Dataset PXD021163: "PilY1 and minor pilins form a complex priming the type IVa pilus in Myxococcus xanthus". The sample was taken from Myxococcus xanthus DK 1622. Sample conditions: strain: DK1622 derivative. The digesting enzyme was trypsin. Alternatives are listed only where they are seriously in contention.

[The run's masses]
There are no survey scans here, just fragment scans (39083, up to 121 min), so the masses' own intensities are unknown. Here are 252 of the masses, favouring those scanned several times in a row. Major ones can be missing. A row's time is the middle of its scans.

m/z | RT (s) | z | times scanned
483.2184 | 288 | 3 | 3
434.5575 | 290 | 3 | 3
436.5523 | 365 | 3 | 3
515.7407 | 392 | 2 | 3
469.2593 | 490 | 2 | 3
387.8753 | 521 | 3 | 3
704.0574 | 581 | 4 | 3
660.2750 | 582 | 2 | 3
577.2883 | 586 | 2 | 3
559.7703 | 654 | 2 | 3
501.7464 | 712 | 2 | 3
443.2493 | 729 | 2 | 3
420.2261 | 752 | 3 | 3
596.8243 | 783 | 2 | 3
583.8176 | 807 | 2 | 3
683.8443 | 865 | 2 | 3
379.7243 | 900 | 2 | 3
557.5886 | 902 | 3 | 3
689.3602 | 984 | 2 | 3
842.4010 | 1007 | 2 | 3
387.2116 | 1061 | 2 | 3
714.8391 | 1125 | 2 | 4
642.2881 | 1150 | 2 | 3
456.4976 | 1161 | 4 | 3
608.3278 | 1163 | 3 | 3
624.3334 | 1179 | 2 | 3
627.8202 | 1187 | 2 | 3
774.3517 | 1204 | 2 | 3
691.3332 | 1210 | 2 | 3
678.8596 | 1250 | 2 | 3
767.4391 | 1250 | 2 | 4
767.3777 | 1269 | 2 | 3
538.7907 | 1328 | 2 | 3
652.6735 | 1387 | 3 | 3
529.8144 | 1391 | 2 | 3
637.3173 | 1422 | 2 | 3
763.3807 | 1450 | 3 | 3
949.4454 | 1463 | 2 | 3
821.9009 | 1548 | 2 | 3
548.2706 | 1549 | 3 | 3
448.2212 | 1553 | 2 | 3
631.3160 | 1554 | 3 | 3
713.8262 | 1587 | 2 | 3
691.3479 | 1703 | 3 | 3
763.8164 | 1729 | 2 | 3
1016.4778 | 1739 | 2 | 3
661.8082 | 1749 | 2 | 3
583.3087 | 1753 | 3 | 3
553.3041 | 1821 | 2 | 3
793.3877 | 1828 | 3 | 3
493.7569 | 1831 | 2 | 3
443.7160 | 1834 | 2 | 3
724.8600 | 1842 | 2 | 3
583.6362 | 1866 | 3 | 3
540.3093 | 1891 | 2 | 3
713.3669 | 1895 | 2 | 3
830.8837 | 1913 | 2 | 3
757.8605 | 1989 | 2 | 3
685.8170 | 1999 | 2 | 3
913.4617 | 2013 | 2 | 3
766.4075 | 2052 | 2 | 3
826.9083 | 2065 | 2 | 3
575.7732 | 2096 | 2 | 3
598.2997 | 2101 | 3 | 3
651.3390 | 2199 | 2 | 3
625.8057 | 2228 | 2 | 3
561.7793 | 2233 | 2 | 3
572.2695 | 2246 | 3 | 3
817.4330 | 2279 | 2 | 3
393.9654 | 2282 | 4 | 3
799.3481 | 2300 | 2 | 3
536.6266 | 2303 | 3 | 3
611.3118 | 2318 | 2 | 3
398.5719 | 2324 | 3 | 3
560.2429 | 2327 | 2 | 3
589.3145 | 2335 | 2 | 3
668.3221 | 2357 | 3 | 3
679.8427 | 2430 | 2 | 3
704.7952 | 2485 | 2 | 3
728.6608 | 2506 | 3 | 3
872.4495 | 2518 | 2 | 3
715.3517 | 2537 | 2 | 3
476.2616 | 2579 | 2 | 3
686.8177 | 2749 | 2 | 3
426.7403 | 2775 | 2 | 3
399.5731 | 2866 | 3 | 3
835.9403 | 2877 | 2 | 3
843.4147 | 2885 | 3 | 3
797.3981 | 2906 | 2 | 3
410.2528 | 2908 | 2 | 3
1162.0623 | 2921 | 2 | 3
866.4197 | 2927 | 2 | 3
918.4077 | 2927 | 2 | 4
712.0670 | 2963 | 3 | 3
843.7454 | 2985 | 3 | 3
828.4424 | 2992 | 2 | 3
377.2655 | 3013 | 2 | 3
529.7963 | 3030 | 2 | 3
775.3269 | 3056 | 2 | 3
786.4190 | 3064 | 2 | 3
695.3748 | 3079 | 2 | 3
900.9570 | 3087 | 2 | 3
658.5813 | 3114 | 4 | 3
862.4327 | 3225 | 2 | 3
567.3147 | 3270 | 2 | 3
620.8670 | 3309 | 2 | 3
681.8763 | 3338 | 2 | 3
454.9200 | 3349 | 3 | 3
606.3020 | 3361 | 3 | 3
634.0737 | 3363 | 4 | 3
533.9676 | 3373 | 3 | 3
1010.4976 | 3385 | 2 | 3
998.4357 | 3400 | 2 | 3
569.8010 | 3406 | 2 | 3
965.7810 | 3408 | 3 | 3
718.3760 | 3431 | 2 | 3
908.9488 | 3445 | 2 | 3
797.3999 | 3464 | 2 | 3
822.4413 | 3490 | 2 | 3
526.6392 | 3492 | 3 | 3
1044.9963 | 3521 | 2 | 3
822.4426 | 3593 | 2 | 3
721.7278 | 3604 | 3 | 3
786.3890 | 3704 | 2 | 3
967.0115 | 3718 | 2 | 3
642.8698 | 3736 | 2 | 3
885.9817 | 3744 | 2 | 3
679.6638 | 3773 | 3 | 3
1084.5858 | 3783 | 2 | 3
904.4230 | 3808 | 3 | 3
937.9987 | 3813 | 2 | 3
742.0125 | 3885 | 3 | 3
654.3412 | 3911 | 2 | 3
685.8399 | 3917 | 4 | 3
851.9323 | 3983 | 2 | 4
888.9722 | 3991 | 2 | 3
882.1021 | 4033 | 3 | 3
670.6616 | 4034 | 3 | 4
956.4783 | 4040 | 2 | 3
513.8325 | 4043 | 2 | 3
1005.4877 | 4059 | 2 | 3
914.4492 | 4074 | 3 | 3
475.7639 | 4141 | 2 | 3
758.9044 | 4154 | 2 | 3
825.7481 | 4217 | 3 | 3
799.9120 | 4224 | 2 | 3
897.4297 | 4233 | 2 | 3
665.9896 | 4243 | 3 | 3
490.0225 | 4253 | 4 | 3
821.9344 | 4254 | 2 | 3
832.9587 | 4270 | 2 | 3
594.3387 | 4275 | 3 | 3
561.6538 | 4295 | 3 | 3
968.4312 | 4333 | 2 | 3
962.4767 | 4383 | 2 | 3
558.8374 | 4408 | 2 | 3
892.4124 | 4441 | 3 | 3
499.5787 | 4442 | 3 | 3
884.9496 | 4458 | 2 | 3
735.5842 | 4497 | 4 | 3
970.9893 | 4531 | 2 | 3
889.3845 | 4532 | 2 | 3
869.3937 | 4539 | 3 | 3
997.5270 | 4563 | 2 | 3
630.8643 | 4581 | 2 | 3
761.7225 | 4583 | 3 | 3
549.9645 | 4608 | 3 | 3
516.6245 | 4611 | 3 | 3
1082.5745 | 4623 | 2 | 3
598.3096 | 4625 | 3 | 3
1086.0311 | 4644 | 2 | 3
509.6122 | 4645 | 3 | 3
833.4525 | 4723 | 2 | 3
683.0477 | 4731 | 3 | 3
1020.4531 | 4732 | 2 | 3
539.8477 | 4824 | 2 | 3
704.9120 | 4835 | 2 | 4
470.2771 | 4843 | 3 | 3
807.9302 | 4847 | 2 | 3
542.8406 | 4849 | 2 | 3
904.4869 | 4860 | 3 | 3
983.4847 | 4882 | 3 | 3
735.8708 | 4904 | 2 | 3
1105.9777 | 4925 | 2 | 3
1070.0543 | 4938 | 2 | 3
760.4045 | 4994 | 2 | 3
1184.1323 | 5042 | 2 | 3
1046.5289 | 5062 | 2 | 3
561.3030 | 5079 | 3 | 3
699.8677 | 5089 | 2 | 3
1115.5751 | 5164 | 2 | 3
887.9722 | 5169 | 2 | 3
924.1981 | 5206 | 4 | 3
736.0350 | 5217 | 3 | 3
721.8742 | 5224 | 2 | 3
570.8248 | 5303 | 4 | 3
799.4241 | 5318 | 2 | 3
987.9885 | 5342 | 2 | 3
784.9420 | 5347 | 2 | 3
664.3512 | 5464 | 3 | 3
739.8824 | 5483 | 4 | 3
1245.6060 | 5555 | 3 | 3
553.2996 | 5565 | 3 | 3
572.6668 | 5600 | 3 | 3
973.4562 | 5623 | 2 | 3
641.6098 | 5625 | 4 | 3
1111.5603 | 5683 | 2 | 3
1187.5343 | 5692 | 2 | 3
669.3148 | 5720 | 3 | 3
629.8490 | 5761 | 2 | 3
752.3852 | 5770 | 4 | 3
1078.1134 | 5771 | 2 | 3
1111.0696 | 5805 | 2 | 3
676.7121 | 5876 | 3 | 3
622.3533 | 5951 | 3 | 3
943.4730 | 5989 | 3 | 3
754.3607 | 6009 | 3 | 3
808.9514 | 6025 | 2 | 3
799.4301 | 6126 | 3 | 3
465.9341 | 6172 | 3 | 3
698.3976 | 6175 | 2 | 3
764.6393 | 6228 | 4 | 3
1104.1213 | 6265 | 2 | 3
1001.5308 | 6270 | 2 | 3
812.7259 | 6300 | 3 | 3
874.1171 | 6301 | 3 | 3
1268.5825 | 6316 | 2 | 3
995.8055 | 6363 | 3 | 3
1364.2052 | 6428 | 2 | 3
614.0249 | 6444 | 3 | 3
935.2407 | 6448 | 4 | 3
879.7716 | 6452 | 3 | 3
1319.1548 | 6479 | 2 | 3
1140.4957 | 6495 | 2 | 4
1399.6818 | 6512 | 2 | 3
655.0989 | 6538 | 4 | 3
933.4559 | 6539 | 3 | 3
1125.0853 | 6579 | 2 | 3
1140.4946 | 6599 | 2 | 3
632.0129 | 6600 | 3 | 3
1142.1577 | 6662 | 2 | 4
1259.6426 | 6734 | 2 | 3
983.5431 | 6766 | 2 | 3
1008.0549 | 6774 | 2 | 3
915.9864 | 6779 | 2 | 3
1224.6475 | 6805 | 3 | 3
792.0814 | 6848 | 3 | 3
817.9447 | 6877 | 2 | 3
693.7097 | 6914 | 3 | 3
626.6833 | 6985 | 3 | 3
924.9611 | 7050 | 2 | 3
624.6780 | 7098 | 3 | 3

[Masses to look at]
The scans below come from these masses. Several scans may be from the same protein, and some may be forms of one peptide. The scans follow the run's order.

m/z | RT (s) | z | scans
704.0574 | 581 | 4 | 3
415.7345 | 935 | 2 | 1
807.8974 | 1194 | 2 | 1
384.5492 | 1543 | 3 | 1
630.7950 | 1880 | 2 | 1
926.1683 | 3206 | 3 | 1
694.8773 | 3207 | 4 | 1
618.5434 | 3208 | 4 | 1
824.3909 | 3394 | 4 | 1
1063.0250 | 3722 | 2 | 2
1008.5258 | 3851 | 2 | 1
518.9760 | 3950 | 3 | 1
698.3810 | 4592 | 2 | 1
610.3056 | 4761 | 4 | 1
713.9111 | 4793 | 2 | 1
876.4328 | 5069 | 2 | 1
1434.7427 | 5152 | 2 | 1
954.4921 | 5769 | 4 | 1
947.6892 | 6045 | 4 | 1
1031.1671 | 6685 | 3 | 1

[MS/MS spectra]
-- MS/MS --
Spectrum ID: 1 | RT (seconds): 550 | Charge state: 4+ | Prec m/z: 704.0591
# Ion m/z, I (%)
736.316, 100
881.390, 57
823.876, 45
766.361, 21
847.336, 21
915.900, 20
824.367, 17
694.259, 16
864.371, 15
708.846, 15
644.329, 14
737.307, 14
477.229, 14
Marked peaks:
* 477.229 = y5
* 736.316 = y8
* 864.371 = y9
* 644.329 = b12^2
* 708.846 = b13^2
* 766.361 = b14^2
* 823.876 = b15^2
* 881.390 = b16^2
* 847.336 = y9-NH3
* 915.900 = b17-H2O^2
Matches:
1) RPPPSRPAPESDEDDDSTQGSN[Deamidated]GGSEK [90%]
From: Type II/IV secretion system ATPase, TadA family (MXAN_0759, Q1DE98)

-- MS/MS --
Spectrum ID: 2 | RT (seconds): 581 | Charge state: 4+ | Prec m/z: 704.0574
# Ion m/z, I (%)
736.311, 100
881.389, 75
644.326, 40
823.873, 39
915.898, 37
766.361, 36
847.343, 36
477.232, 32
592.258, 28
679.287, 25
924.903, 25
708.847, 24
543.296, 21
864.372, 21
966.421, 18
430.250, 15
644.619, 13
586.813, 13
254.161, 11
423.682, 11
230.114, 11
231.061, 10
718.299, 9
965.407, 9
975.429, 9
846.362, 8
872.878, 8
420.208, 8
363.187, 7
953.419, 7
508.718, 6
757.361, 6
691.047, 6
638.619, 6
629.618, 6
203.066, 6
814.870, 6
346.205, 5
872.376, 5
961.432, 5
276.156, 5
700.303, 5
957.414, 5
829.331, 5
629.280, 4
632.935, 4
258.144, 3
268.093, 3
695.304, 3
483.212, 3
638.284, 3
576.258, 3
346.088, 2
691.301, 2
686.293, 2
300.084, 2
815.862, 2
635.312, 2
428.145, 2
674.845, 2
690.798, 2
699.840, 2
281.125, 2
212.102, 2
The same precursor as scan 1. The peaks in common include that scan's b12^2, b13^2, b14^2, b15^2, b16^2, y5, y8 and y9.
Marked peaks:
* 276.156 = y2
* 363.187 = y3
* 420.208 = y4
* 477.232 = y5
* 592.258 = y6
* 679.287 = y7
* 736.311 = y8
* 864.372 = y9
* 483.212 = y10^2
* 254.161 = b2
* 346.205 = b6^2
* 430.250 = b8^2
* 543.296 = b10^2
* 586.813 = b11^2
* 644.326 = b12^2
* 708.847 = b13^2
* 766.361 = b14^2
* 823.873 = b15^2
* 881.389 = b16^2
* 924.903 = b17^2
* 975.429 = b18^2
* 258.144 = y2-H2O
* 230.114 = y5-H2O^2
* 718.299 = y8-H2O
* 846.362 = y9-H2O
* 847.343 = y9-NH3
* 423.682 = y9-H2O^2
* 699.840 = b13-H2O^2
* 757.361 = b14-H2O^2
* 814.870 = b15-H2O^2
* 872.376 = b16-H2O^2
* 872.878 = b16-NH3^2
* 915.898 = b17-H2O^2
* 966.421 = b18-H2O^2
* 203.066 = SD internal
* 231.061 = DD internal
* 346.088 = DDD internal
Matches:
1) RPPPSRPAPESDEDDDSTQGSN[Deamidated]GGSEK [99%]
From: Type II/IV secretion system ATPase, TadA family (MXAN_0759, Q1DE98)

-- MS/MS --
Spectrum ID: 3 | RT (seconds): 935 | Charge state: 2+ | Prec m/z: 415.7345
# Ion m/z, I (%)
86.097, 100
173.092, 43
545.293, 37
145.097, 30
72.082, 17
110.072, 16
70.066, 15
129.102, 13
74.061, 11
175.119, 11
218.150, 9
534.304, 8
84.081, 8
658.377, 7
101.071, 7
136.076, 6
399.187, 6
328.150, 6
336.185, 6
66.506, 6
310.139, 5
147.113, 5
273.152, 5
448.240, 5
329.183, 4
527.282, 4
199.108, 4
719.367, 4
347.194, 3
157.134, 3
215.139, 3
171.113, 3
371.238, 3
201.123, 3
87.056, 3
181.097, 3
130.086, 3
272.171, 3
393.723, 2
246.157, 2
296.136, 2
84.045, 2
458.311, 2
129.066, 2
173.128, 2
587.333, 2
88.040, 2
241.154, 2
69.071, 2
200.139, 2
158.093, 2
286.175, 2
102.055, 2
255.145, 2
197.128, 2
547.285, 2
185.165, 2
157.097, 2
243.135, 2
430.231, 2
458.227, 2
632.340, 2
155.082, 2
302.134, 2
Marked peaks:
* 147.113 = y1
* 218.150 = y2
* 347.194 = y3
* 448.240 = y4
* 545.293 = y5
* 273.152 = y5^2
* 658.377 = y6
* 173.092 = b2
* 286.175 = b3
* 129.102 = y1-H2O
* 130.086 = y1-NH3
* 200.139 = y2-H2O
* 201.123 = y2-NH3
* 329.183 = y3-H2O
* 430.231 = y4-H2O
* 527.282 = y5-H2O
* 155.082 = b2-H2O
* 74.061 = a1
* 145.097 = a2
* 171.113 = PT-CO internal
* 181.097 = PT-H2O internal
* 199.108 = PT internal
* 302.134 = TEA internal
* 310.139 = PTE-H2O internal
* 328.150 = PTE internal
* 399.187 = PTEA internal
* 70.066 = immonium P
* 84.045 = immonium E-H2O
* 84.081 = immonium K-NH3
* 86.097 = immonium L/I
* 102.055 = immonium E
Matches:
1) TAIPTEAK [99%]
From: Type II/IV secretion system ATPase, TadA family (MXAN_0759, Q1DE98)

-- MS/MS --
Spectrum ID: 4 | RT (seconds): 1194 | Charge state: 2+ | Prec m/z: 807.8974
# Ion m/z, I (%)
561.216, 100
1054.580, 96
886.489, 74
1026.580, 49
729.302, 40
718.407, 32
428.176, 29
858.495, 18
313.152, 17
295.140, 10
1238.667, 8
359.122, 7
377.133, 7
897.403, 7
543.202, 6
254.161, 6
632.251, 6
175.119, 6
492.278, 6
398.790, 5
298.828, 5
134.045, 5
Marked peaks:
* 134.045 = y1
* 377.133 = y3
* 561.216 = y5
* 632.251 = y6
* 729.302 = y7
* 897.403 = y9
* 254.161 = b2
* 718.407 = b7
* 886.489 = b9
* 492.278 = b10^2
* 1054.580 = b11
* 1238.667 = b13
* 359.122 = y3-H2O
* 543.202 = y5-H2O
* 858.495 = a9
* 1026.580 = a11
* 295.140 = PSQ-H2O internal
* 313.152 = PSQ internal
* 428.176 = PSQD internal
Matches:
1) RPQPAPAPAPAPSQDD [90%]
From: Lipoprotein signal peptidase (lspA, Q1D5G3)

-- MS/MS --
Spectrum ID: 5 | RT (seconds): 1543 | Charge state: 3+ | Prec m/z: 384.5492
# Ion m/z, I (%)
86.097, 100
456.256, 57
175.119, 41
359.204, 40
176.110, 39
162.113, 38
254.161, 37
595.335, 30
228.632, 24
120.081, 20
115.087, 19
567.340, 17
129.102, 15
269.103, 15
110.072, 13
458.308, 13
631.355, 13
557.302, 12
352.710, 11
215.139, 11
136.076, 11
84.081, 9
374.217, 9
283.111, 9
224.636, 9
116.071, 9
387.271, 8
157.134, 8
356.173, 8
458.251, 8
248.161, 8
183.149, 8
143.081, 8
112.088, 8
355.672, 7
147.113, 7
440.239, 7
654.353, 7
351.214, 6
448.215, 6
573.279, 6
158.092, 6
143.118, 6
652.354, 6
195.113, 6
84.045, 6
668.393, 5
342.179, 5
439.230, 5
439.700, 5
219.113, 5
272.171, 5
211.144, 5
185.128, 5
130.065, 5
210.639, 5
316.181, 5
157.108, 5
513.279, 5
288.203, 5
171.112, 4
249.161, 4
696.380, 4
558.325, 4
Marked peaks:
* 175.119 = y1
* 359.204 = y3
* 456.256 = y4
* 228.632 = y4^2
* 557.302 = y5
* 254.161 = b2
* 351.214 = b3
* 176.110 = b3^2
* 224.636 = b4^2
* 595.335 = b5
* 696.380 = b6
* 157.108 = y1-H2O
* 158.092 = y1-NH3
* 342.179 = y3-NH3
* 439.230 = y4-NH3
* 567.340 = a5
* 112.088 = immonium R-NH3
* 120.081 = immonium F
Matches:
1) RPPPFTPPSR [99%]
From: Type II/IV secretion system ATPase, TadA family (MXAN_0759, Q1DE98)

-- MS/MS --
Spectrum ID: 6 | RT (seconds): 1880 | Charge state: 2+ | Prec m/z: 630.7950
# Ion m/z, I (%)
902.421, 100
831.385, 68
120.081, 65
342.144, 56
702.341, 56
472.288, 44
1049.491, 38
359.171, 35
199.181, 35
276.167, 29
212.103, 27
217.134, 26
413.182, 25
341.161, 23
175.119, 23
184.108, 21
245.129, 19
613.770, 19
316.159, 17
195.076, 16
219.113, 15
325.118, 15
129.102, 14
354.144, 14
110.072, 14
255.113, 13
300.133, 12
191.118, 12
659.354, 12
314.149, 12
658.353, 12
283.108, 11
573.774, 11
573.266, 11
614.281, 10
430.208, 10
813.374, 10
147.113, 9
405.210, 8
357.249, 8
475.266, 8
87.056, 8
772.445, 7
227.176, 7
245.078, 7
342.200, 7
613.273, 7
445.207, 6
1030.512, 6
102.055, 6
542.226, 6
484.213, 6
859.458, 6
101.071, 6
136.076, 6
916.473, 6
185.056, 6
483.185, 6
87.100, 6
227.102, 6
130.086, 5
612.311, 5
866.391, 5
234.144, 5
Marked peaks:
* 175.119 = y1
* 276.167 = y2
* 405.210 = y3
* 316.159 = y5^2
* 702.341 = y6
* 831.385 = y7
* 902.421 = y8
* 1049.491 = y9
* 573.774 = y10^2
* 212.103 = b2
* 359.171 = b3
* 430.208 = b4
* 614.281 = y5-NH3
* 813.374 = y7-H2O
* 195.076 = b2-NH3
* 341.161 = b3-H2O
* 342.144 = b3-NH3
* 413.182 = b4-NH3
* 542.226 = b5-NH3
* 87.056 = a1
* 184.108 = a2
* 191.118 = FA-CO internal
* 217.134 = PF-CO internal
* 219.113 = FA internal
* 227.102 = PE internal
* 245.129 = PF internal
* 445.207 = PFAE internal
* 102.055 = immonium E
* 120.081 = immonium F
Matches:
1) NPFAEAPEETR [99%]
From: Type II/IV secretion system ATPase, TadA family (MXAN_0759, Q1DE98)

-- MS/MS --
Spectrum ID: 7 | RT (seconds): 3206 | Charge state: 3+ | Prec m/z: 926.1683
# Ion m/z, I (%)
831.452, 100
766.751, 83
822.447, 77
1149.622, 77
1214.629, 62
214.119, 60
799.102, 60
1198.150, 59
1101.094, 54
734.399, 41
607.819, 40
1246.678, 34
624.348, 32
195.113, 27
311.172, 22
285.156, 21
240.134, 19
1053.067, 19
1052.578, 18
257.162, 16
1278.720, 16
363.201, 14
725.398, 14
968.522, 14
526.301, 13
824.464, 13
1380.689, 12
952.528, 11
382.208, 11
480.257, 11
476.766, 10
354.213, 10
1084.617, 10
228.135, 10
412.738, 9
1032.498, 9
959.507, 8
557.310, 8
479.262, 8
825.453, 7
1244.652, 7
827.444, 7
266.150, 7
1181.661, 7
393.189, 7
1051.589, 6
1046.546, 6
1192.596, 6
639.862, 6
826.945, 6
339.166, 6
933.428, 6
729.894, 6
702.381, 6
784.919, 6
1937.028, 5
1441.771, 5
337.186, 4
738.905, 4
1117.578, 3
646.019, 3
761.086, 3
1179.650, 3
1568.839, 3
Marked peaks:
* 624.348 = y6
* 725.398 = y7
* 363.201 = y7^2
* 822.447 = y8
* 959.507 = y9
* 480.257 = y9^2
* 1046.546 = y10
* 1117.578 = y11
* 1214.629 = y12
* 607.819 = y12^2
* 968.522 = y19^2
* 1052.578 = y21^2
* 1101.094 = y22^2
* 1149.622 = y23^2
* 1198.150 = y24^2
* 1246.678 = y25^2
* 214.119 = b3
* 285.156 = b4
* 382.208 = b5
* 479.262 = b6
* 1937.028 = b21-H2O
* 257.162 = a4
* 354.213 = a5
* 195.113 = PP internal
* 228.135 = VQ internal
* 240.134 = AAP internal
* 266.150 = APP internal
* 311.172 = AAAP internal
* 337.186 = AAPP internal
* 393.189 = PASH internal
* 557.310 = PPPPPA internal
Matches:
1) AAAAPPPPPAPAVQVQVPASHPTPPPSAR [99%]
From: Type II/IV secretion system ATPase, TadA family (MXAN_0759, Q1DE98)

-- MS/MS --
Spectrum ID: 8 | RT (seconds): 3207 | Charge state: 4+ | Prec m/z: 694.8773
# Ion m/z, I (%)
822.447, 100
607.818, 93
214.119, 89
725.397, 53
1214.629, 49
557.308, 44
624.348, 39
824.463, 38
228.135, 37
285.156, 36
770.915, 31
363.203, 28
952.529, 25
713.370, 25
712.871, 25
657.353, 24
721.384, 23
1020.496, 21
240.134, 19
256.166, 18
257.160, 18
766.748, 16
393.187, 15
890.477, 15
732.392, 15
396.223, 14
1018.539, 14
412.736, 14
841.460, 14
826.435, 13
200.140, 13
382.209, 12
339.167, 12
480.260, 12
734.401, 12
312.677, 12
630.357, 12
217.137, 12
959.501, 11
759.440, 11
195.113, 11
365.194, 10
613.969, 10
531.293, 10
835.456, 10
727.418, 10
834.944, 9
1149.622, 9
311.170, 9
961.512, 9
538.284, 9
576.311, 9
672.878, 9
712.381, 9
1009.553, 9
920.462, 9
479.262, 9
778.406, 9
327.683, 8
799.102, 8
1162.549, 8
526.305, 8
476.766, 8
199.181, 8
The same neutral mass as scan 7, in a different charge state and at about the same time. Shared peaks include that scan's y7, y7^2, y8, y9, y9^2, y12, y12^2 and y23^2.
Marked peaks:
* 624.348 = y6
* 312.677 = y6^2
* 725.397 = y7
* 363.203 = y7^2
* 822.447 = y8
* 959.501 = y9
* 480.260 = y9^2
* 1214.629 = y12
* 607.818 = y12^2
* 657.353 = y13^2
* 721.384 = y14^2
* 770.915 = y15^2
* 834.944 = y16^2
* 734.401 = y22^3
* 1149.622 = y23^2
* 766.748 = y23^3
* 799.102 = y24^3
* 214.119 = b3
* 285.156 = b4
* 382.209 = b5
* 479.262 = b6
* 576.311 = b7
* 841.460 = b10
* 1009.553 = b12
* 712.381 = y14-H2O^2
* 712.871 = y14-NH3^2
* 826.435 = y16-NH3^2
* 257.160 = a4
* 195.113 = PP internal
* 200.140 = VQ-CO internal
* 228.135 = VQ internal
* 240.134 = AAP internal
* 311.170 = AAAP internal
* 393.187 = PASH internal
* 396.223 = PAVQ internal
* 531.293 = PPPAPA internal
* 557.308 = PPPPPA internal
* 713.370 = y14-NH3^2 iso1
Matches:
1) AAAAPPPPPAPAVQVQVPASHPTPPPSAR [99%]
From: Type II/IV secretion system ATPase, TadA family (MXAN_0759, Q1DE98)

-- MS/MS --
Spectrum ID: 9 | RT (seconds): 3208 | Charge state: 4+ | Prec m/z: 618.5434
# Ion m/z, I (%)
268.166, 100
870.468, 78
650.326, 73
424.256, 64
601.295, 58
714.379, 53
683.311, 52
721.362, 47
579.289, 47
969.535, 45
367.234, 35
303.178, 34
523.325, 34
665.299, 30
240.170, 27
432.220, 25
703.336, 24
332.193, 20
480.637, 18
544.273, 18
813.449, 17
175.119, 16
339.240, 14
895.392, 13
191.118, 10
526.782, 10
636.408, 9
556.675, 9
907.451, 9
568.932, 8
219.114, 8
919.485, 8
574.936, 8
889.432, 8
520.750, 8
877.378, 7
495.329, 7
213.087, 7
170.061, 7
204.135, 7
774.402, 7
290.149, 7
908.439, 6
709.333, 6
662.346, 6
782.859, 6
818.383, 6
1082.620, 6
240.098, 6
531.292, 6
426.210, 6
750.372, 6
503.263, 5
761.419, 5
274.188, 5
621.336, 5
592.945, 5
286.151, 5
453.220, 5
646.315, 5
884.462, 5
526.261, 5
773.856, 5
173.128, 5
Marked peaks:
* 175.119 = y1
* 303.178 = y2
* 432.220 = y3
* 579.289 = y4
* 290.149 = y4^2
* 650.326 = y5
* 721.362 = y6
* 907.451 = y7
* 526.261 = y12^3
* 683.311 = b6
* 895.392 = b8
* 782.859 = b13^2
* 286.151 = y2-NH3
* 889.432 = y7-H2O
* 240.098 = b2-H2O
* 453.220 = b4-H2O
* 665.299 = b6-H2O
* 877.378 = b8-H2O
* 709.333 = b12-H2O^2
* 773.856 = b13-H2O^2
* 426.210 = GRPD internal
Matches:
1) EQGRPDPDHFKQEWAAFEQR [90%]
From: Type II/IV secretion system ATPase, TadA family (MXAN_0759, Q1DE98)

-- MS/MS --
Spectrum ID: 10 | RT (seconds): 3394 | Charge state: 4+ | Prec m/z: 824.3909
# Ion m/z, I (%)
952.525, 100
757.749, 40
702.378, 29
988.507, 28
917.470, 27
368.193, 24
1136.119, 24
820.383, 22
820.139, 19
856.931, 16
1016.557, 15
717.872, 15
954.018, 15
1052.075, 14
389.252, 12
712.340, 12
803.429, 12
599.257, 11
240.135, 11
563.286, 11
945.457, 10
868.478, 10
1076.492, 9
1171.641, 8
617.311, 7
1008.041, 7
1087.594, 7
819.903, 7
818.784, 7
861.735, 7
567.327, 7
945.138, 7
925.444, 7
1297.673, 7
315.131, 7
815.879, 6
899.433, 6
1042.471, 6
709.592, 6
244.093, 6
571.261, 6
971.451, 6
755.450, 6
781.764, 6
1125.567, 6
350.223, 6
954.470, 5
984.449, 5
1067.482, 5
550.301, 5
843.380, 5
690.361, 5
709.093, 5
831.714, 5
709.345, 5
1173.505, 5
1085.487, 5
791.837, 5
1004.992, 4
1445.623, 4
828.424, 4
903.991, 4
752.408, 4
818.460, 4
Marked peaks:
* 389.252 = y3
* 702.378 = y6
* 803.429 = y7
* 917.470 = y8
* 988.507 = y9
* 1125.567 = y10
* 563.286 = y10^2
* 828.424 = y16^2
* 856.931 = y17^2
* 617.311 = y18^3
* 861.735 = y25^3
* 899.433 = y26^3
* 244.093 = b3
* 315.131 = b4
* 599.257 = b6
* 712.340 = b7
* 843.380 = b8
* 971.451 = b9
* 1042.471 = b10
* 1173.505 = b11
* 1445.623 = b14
* 791.837 = b15^2
* 984.449 = b20^2
* 1085.487 = b22^2
* 945.457 = y19-NH3^2
* 1076.492 = b22-H2O^2
* 571.261 = a6
* 820.139 = precursor-NH3^4
* 820.383 = precursor-NH3^4 iso1
Matches:
1) GGEAFHLMQAMNTGHGGSLATTHANTPTDTLR [99%]
From: Type II/IV secretion system ATPase, TadA family (MXAN_0759, Q1DE98)

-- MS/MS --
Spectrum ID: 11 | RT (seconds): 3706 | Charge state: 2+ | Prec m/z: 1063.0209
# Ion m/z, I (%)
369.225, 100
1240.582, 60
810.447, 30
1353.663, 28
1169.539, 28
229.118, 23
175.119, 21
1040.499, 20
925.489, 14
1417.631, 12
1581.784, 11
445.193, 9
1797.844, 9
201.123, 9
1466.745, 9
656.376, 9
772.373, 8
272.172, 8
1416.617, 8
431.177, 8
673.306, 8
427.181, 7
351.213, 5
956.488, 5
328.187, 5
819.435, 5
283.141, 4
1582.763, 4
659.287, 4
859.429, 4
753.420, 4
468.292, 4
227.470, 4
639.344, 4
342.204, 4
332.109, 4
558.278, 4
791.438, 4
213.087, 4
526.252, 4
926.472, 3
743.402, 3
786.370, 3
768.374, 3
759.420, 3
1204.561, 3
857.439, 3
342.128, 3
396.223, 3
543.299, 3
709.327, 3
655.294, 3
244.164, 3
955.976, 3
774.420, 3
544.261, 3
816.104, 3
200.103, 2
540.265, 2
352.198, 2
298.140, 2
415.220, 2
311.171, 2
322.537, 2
Marked peaks:
* 175.119 = y1
* 272.172 = y2
* 369.225 = y3
* 468.292 = y4
* 656.376 = y6
* 753.420 = y7
* 810.447 = y8
* 1040.499 = y10
* 1169.539 = y11
* 1240.582 = y12
* 1353.663 = y13
* 1466.745 = y14
* 1581.784 = y15
* 1797.844 = y17
* 229.118 = b2
* 328.187 = b3
* 415.220 = b4
* 544.261 = b5
* 659.287 = b6
* 772.373 = b7
* 956.488 = b9
* 351.213 = y3-H2O
* 352.198 = y3-NH3
* 639.344 = y6-NH3
* 526.252 = b5-H2O
* 201.123 = a2
* 332.109 = SED internal
* 342.204 = DLL internal
* 431.177 = VSED internal
* 445.193 = EVSE internal
Matches:
1) VEVSEDLLAEDDGPSTVPPR [99%]
From: Type II/IV secretion system ATPase, TadA family (MXAN_0759, Q1DE98)

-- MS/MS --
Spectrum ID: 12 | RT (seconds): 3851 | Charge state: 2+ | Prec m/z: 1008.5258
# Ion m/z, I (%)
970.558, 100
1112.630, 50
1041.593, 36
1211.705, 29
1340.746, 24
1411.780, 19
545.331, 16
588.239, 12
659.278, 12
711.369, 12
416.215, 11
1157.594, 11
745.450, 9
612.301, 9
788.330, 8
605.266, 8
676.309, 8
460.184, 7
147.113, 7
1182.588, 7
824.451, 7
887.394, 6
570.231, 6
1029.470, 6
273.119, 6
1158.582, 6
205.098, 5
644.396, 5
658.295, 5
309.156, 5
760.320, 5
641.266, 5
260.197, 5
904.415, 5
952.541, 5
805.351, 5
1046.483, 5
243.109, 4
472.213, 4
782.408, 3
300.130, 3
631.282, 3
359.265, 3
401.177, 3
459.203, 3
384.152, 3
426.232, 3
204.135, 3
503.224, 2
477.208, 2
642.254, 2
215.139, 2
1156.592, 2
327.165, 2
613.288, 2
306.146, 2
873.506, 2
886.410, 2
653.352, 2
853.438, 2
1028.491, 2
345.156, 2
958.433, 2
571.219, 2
Marked peaks:
* 147.113 = y1
* 260.197 = y2
* 359.265 = y3
* 545.331 = y5
* 644.396 = y6
* 745.450 = y7
* 873.506 = y9
* 970.558 = y10
* 1041.593 = y11
* 1112.630 = y12
* 1211.705 = y13
* 1340.746 = y14
* 1411.780 = y15
* 205.098 = b2
* 306.146 = b3
* 477.208 = b5
* 605.266 = b6
* 676.309 = b7
* 805.351 = b8
* 904.415 = b9
* 1046.483 = b11
* 952.541 = y10-H2O
* 345.156 = b4-H2O
* 459.203 = b5-H2O
* 460.184 = b5-NH3
* 588.239 = b6-NH3
* 658.295 = b7-H2O
* 659.278 = b7-NH3
* 788.330 = b8-NH3
* 886.410 = b9-H2O
* 887.394 = b9-NH3
* 958.433 = b10-NH3
* 1028.491 = b11-H2O
* 1029.470 = b11-NH3
* 243.109 = NQ internal
* 273.119 = TGN internal
* 300.130 = GNQ internal
* 327.165 = PGAT internal
* 401.177 = TGNQ internal
* 426.232 = PGATV internal
Matches:
1) GFTGNQAEVAAPGATVGEVLK [99%]
From: ThiS family protein (MXAN_4067, Q1D528)

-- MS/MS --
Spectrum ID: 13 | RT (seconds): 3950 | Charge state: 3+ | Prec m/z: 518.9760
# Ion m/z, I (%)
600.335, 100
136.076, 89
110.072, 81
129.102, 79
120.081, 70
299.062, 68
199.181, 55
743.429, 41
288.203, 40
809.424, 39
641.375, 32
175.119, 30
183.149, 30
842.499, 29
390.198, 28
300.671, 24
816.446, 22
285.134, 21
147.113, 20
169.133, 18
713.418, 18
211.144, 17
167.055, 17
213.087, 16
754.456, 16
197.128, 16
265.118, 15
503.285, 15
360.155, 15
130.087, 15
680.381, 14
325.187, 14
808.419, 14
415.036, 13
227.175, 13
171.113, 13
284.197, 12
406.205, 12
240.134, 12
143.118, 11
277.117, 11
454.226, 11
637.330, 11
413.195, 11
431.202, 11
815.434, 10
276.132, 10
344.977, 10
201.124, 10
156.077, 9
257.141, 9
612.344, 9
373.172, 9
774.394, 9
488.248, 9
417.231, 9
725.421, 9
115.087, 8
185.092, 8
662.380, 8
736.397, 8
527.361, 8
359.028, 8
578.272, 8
Marked peaks:
* 147.113 = y1
* 390.198 = y3
* 503.285 = y4
* 600.335 = y5
* 300.671 = y5^2
* 713.418 = y6
* 743.429 = b7
* 842.499 = b8
* 129.102 = y1-H2O
* 130.087 = y1-NH3
* 373.172 = y3-NH3
* 725.421 = b7-H2O
* 325.187 = PLN internal
Matches:
1) KTIALSEVLPLNEK [99%]
From: Type II/IV secretion system ATPase, TadA family (MXAN_0759, Q1DE98)

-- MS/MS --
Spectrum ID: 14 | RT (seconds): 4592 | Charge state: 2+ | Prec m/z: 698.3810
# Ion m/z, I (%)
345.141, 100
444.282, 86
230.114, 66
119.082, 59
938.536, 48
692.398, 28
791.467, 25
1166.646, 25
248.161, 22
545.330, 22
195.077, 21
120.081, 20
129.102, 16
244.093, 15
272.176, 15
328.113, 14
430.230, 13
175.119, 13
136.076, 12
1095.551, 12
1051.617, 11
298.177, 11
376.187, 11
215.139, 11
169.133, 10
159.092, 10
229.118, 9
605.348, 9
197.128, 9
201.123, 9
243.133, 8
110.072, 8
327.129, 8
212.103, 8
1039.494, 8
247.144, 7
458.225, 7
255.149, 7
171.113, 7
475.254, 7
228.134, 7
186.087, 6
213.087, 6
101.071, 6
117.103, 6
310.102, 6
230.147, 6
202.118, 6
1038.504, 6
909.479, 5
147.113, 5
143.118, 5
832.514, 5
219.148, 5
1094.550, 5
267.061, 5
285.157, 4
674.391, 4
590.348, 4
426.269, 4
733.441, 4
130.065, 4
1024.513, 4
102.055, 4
Marked peaks:
* 147.113 = y1
* 248.161 = y2
* 444.282 = y4
* 545.330 = y5
* 692.398 = y6
* 791.467 = y7
* 938.536 = y8
* 1051.617 = y9
* 1166.646 = y10
* 230.114 = b2
* 345.141 = b3
* 458.225 = b4
* 129.102 = y1-H2O
* 426.269 = y4-H2O
* 674.391 = y6-H2O
* 212.103 = b2-H2O
* 213.087 = b2-NH3
* 327.129 = b3-H2O
* 328.113 = b3-NH3
* 202.118 = a2
* 430.230 = a4
* 169.133 = PV-CO internal
* 197.128 = PV internal
* 201.123 = VT internal
* 219.148 = FV-CO internal
* 229.118 = DI internal
* 244.093 = QD internal
* 247.144 = FV internal
* 298.177 = TPV internal
* 376.187 = DIF internal
* 475.254 = DIFV internal
* 101.071 = immonium Q
* 120.081 = immonium F
Matches:
1) TQDIFVFTPVTK [99%]
From: Type II/IV secretion system ATPase, TadA family (MXAN_0759, Q1DE98)

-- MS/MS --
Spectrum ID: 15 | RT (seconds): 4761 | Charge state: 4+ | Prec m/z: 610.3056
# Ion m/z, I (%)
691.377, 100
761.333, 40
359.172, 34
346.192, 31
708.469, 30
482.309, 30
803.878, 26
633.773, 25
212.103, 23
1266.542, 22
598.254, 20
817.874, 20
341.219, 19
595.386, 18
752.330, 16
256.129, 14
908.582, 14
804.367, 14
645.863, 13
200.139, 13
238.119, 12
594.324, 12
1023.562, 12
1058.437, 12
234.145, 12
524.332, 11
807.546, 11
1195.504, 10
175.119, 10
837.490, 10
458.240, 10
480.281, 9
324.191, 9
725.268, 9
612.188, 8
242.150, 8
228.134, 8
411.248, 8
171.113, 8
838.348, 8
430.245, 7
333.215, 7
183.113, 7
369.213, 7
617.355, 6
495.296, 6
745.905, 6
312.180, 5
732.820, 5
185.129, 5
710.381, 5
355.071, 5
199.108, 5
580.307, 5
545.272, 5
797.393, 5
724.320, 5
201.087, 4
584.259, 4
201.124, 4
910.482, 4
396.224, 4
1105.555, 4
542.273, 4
Marked peaks:
* 234.145 = y2
* 333.215 = y3
* 480.281 = y4
* 594.324 = y5
* 691.377 = y6
* 346.192 = y6^2
* 612.188 = b5
* 725.268 = b6
* 1058.437 = b9
* 1195.504 = b10
* 598.254 = b10^2
* 1266.542 = b11
* 633.773 = b11^2
* 732.820 = b13^2
* 761.333 = b14^2
* 817.874 = b15^2
* 752.330 = b14-H2O^2
* 171.113 = LG internal
* 199.108 = PT internal
* 212.103 = PN internal
* 238.119 = PTG-H2O internal
* 256.129 = PTG internal
* 359.172 = PNF internal
* 369.213 = PTGI internal
* 458.240 = PNFV internal
* 545.272 = PNFVS internal
Matches:
1) DEDDHILGYHAPTGIIPNFVSK [99%]
From: Type II/IV secretion system ATPase, TadA family (MXAN_0759, Q1DE98)
Likely also present: QVLAEGPLDAELALVHR, charge 3, m/z 611.01; its peaks: y1 175.119, b2 228.134, y2 312.180, b3 341.219, y3 411.248, y4 524.332, y7 837.490, y9 1023.562

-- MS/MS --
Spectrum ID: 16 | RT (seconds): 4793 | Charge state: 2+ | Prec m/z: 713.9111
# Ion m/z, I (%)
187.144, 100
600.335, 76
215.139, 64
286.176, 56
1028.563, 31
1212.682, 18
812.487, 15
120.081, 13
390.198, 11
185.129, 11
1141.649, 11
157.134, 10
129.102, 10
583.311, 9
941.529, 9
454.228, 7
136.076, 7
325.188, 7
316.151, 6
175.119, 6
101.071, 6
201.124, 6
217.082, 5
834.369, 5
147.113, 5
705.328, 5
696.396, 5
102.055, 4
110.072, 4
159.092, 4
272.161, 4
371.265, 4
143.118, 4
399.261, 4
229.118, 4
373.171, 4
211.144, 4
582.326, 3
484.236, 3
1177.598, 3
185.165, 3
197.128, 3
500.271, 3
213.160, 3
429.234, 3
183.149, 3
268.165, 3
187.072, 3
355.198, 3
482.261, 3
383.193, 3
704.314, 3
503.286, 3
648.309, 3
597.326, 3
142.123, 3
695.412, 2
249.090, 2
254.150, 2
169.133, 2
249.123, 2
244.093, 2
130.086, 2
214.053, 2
Compared with scan 13, this peptide measures about 128.10 Da lighter. The peaks in common include scan 13's y1, y3, y4 and y5.
Marked peaks:
* 147.113 = y1
* 390.198 = y3
* 503.286 = y4
* 600.335 = y5
* 812.487 = y7
* 941.529 = y8
* 1028.563 = y9
* 1141.649 = y10
* 1212.682 = y11
* 215.139 = b2
* 286.176 = b3
* 399.261 = b4
* 129.102 = y1-H2O
* 130.086 = y1-NH3
* 373.171 = y3-NH3
* 582.326 = y5-H2O
* 583.311 = y5-NH3
* 695.412 = y6-H2O
* 197.128 = b2-H2O
* 268.165 = b3-H2O
* 597.326 = b6-H2O
* 696.396 = b7-H2O
* 187.144 = a2
* 371.265 = a4
* 157.134 = IA-CO internal
* 183.149 = LP-CO internal
* 185.129 = IA internal
* 185.165 = VL-CO internal
* 201.124 = LS internal
* 211.144 = LP internal
* 213.160 = VL internal
* 217.082 = SE internal
* 229.118 = EV internal
* 244.093 = NE internal
* 254.150 = ALS-H2O internal
* 272.161 = ALS internal
* 316.151 = SEV internal
* 325.188 = PLN internal
* 429.234 = LSEV internal
* 454.228 = PLNE internal
* 102.055 = immonium E
Matches:
1) TIALSEVLPLNEK [99%]
From: Type II/IV secretion system ATPase, TadA family (MXAN_0759, Q1DE98)

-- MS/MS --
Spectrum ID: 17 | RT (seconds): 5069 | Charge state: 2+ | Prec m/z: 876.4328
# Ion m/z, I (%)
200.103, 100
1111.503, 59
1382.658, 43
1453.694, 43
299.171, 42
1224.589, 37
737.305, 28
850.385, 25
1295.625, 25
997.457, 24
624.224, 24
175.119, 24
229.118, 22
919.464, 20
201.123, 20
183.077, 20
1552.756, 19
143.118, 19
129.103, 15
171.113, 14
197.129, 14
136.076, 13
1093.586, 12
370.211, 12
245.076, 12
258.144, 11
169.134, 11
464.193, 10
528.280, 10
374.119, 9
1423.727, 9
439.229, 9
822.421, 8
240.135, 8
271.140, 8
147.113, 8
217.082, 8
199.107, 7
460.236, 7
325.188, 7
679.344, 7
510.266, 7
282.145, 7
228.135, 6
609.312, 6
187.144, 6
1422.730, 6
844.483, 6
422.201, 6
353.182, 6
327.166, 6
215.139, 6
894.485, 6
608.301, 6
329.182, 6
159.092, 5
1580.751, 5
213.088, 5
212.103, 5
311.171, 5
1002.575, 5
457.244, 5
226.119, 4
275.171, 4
Marked peaks:
* 175.119 = y1
* 464.193 = y3
* 624.224 = y4
* 737.305 = y5
* 850.385 = y6
* 997.457 = y7
* 1111.503 = y8
* 1224.589 = y9
* 1295.625 = y10
* 1382.658 = y11
* 1453.694 = y12
* 1552.756 = y13
* 200.103 = b2
* 299.171 = b3
* 370.211 = b4
* 457.244 = b5
* 528.280 = b6
* 183.077 = b2-NH3
* 282.145 = b3-NH3
* 353.182 = b4-NH3
* 439.229 = b5-H2O
* 510.266 = b6-H2O
* 143.118 = VA-CO internal
* 171.113 = VA internal
* 228.135 = QV internal
* 240.135 = VAS-H2O internal
* 258.144 = VAS internal
* 329.182 = VASA internal
Matches:
1) AQVASAINFIIC[Carbamidomethyl]C[Carbamidomethyl]ER [99%]
From: Type II/IV secretion system ATPase, TadA family (MXAN_0759, Q1DE98)

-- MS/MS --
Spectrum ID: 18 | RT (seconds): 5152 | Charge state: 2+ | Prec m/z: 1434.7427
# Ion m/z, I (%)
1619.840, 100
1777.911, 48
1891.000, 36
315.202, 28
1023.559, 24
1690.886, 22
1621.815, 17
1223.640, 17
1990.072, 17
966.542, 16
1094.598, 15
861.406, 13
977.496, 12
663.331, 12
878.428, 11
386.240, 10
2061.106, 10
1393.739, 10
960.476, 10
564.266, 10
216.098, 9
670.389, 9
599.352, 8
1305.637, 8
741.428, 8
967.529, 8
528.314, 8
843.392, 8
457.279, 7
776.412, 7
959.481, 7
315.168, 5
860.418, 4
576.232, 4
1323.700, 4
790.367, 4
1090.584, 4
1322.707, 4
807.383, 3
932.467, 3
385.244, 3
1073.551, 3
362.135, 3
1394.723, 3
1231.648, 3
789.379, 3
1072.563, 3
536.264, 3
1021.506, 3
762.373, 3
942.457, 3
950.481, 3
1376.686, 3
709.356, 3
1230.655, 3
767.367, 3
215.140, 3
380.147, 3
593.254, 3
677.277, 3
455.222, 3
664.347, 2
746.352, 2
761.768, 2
Marked peaks: none made
Matches: none found

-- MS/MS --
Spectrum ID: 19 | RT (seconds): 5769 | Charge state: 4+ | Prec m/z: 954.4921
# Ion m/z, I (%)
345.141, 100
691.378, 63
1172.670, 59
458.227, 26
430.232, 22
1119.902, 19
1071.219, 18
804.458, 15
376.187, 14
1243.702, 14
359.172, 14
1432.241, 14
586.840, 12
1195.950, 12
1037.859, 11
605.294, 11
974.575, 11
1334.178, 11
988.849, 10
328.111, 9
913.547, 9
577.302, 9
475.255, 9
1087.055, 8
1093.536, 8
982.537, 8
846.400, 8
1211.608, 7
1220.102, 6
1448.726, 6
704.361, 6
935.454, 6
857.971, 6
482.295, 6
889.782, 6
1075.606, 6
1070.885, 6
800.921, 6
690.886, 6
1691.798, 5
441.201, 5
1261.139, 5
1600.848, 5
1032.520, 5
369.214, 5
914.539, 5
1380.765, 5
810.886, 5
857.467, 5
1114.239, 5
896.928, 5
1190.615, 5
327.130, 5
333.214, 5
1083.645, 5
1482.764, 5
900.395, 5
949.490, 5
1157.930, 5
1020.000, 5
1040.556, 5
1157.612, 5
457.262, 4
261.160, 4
Marked peaks:
* 333.214 = y3
* 691.378 = y6
* 804.458 = y7
* 974.575 = y9
* 1075.606 = y10
* 1172.670 = y11
* 586.840 = y11^2
* 1243.702 = y12
* 1380.765 = y13
* 690.886 = y13^2
* 1600.848 = y15
* 800.921 = y15^2
* 857.467 = y16^2
* 982.537 = y18^2
* 1334.178 = y24^2
* 889.782 = y24^3
* 1432.241 = y26^2
* 1482.764 = y27^2
* 988.849 = y27^3
* 1037.859 = y28^3
* 1070.885 = y29^3
* 1119.902 = y30^3
* 1157.612 = y31^3
* 1195.950 = y32^3
* 345.141 = b3
* 458.227 = b4
* 605.294 = b5
* 704.361 = b6
* 577.302 = y5-NH3
* 327.130 = b3-H2O
* 328.111 = b3-NH3
* 441.201 = b4-NH3
* 935.454 = b8-NH3
* 1032.520 = b9-NH3
* 430.232 = a4
* 261.160 = IF internal
* 359.172 = PNF internal
* 369.214 = PTGI internal
* 376.187 = DIF internal
* 475.255 = DIFV internal
* 482.295 = PTGII internal
* 857.971 = y16^2 iso1
* 1071.219 = y29^3 iso1
Matches:
1) TQDIFVFTPVTKDEDDHILGYHAPTGIIPNFVSK [99%]
From: Type II/IV secretion system ATPase, TadA family (MXAN_0759, Q1DE98)

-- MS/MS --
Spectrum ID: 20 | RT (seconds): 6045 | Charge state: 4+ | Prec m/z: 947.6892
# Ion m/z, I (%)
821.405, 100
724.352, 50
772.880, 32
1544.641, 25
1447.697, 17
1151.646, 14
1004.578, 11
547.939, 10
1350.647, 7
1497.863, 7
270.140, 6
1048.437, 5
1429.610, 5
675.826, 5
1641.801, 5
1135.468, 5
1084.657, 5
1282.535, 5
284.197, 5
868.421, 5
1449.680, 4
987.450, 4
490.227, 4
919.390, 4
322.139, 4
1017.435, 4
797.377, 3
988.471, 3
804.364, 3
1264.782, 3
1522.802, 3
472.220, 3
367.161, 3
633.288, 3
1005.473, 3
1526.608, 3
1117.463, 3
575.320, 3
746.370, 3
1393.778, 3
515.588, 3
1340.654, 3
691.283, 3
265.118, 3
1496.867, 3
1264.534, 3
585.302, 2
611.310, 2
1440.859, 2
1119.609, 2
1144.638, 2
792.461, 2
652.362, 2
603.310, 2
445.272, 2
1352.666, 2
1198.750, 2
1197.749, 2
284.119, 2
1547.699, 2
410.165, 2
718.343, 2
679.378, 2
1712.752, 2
Marked peaks:
* 611.310 = y5
* 797.377 = y7
* 868.421 = y8
* 1005.473 = y9
* 1350.647 = y12
* 675.826 = y12^2
* 1447.697 = y13
* 724.352 = y13^2
* 772.880 = y14^2
* 515.588 = y14^3
* 1641.801 = y15
* 821.405 = y15^2
* 547.939 = y15^3
* 691.283 = b6
* 804.364 = b7
* 919.390 = b8
* 1048.437 = b9
* 1135.468 = b10
* 1282.535 = b11
* 1429.610 = b12
* 1544.641 = b13
* 1017.435 = b18^2
* 1117.463 = b10-H2O
* 1264.534 = b11-H2O
* 1526.608 = b13-H2O
* 265.118 = TY internal
* 322.139 = TYG internal
* 490.227 = PATYG internal
* 603.310 = PATYGL internal
Matches:
1) AYGFHDLDESFFDPATYGLPPPPTFHAGESYSVR [99%]
From: Type II/IV secretion system ATPase, TadA family (MXAN_0759, Q1DE98)

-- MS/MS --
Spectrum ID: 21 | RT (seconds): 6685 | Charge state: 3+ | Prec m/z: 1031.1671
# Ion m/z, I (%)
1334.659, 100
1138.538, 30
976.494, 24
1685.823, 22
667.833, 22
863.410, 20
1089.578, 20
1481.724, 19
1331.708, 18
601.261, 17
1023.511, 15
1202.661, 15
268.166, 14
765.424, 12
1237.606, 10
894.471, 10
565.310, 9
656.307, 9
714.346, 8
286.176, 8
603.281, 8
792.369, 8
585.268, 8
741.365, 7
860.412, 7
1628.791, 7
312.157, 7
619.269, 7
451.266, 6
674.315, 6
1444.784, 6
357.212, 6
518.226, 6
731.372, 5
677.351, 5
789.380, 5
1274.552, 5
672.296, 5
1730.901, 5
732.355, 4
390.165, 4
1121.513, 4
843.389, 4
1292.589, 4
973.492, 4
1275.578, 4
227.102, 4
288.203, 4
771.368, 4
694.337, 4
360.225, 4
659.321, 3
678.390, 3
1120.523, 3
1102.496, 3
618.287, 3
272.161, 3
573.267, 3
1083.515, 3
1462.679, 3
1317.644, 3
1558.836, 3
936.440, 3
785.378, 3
Marked peaks: none made
Matches: no peptide assigned
A peptide near this m/z would explain some peaks: ATIANMAPEYGATIGFFPVDEESLNYLR, charge 3, m/z 1030.50; its peaks: b3 286.176, y2 288.203, b4 357.212, y3 451.266, y4 565.310, y5 678.390, y6 765.424, y7 894.471, y8 1023.511, y9 1138.538, y10 1237.606, y11 1334.659, y12 1481.724, y13 1628.791, y14 1685.823

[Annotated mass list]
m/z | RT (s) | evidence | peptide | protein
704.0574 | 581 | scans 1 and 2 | RPPPSRPAPESDEDDDSTQGSN[Deamidated]GGSEK | Type II/IV secretion system ATPase, TadA family (Q1DE98)
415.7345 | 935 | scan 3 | TAIPTEAK | Type II/IV secretion system ATPase, TadA family (Q1DE98)
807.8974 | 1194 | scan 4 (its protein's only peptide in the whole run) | RPQPAPAPAPAPSQDD | lspA (rests on one peptide)
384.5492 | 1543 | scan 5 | RPPPFTPPSR | Type II/IV secretion system ATPase, TadA family (Q1DE98)
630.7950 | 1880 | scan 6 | NPFAEAPEETR | Type II/IV secretion system ATPase, TadA family (Q1DE98)
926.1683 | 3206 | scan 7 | AAAAPPPPPAPAVQVQVPASHPTPPPSAR | Type II/IV secretion system ATPase, TadA family (Q1DE98)
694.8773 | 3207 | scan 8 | AAAAPPPPPAPAVQVQVPASHPTPPPSAR | Type II/IV secretion system ATPase, TadA family (Q1DE98)
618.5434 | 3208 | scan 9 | EQGRPDPDHFKQEWAAFEQR | Type II/IV secretion system ATPase, TadA family (Q1DE98)
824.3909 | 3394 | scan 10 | GGEAFHLMQAMNTGHGGSLATTHANTPTDTLR | Type II/IV secretion system ATPase, TadA family (Q1DE98)
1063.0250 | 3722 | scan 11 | VEVSEDLLAEDDGPSTVPPR | Type II/IV secretion system ATPase, TadA family (Q1DE98)
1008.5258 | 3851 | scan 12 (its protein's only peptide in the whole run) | GFTGNQAEVAAPGATVGEVLK | ThiS family protein (Q1D528) (rests on one peptide)
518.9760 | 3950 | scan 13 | KTIALSEVLPLNEK | Type II/IV secretion system ATPase, TadA family (Q1DE98)
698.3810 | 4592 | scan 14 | TQDIFVFTPVTK | Type II/IV secretion system ATPase, TadA family (Q1DE98)
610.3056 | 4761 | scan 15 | DEDDHILGYHAPTGIIPNFVSK | Type II/IV secretion system ATPase, TadA family (Q1DE98)
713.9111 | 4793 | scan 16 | TIALSEVLPLNEK | Type II/IV secretion system ATPase, TadA family (Q1DE98)
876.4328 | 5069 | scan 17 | AQVASAINFIIC[Carbamidomethyl]C[Carbamidomethyl]ER | Type II/IV secretion system ATPase, TadA family (Q1DE98)
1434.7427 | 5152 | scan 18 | not assigned | -
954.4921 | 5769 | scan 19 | TQDIFVFTPVTKDEDDHILGYHAPTGIIPNFVSK | Type II/IV secretion system ATPase, TadA family (Q1DE98)
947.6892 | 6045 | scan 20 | AYGFHDLDESFFDPATYGLPPPPTFHAGESYSVR | Type II/IV secretion system ATPase, TadA family (Q1DE98)
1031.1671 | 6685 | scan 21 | not assigned | -

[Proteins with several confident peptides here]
- Scans 1, 2, 3, 5, 6, 7, 8, 9, 10, 11, 13, 14, 15, 16, 17, 19 and 20: 15 peptides of Type II/IV secretion system ATPase, TadA family (MXAN_0759, Q1DE98). These scans cover residues 273-304, 324-338, 345-358, 363-396, 399-432, 441-460, 473-501, 543-591 and 609-635 of its 648 residues.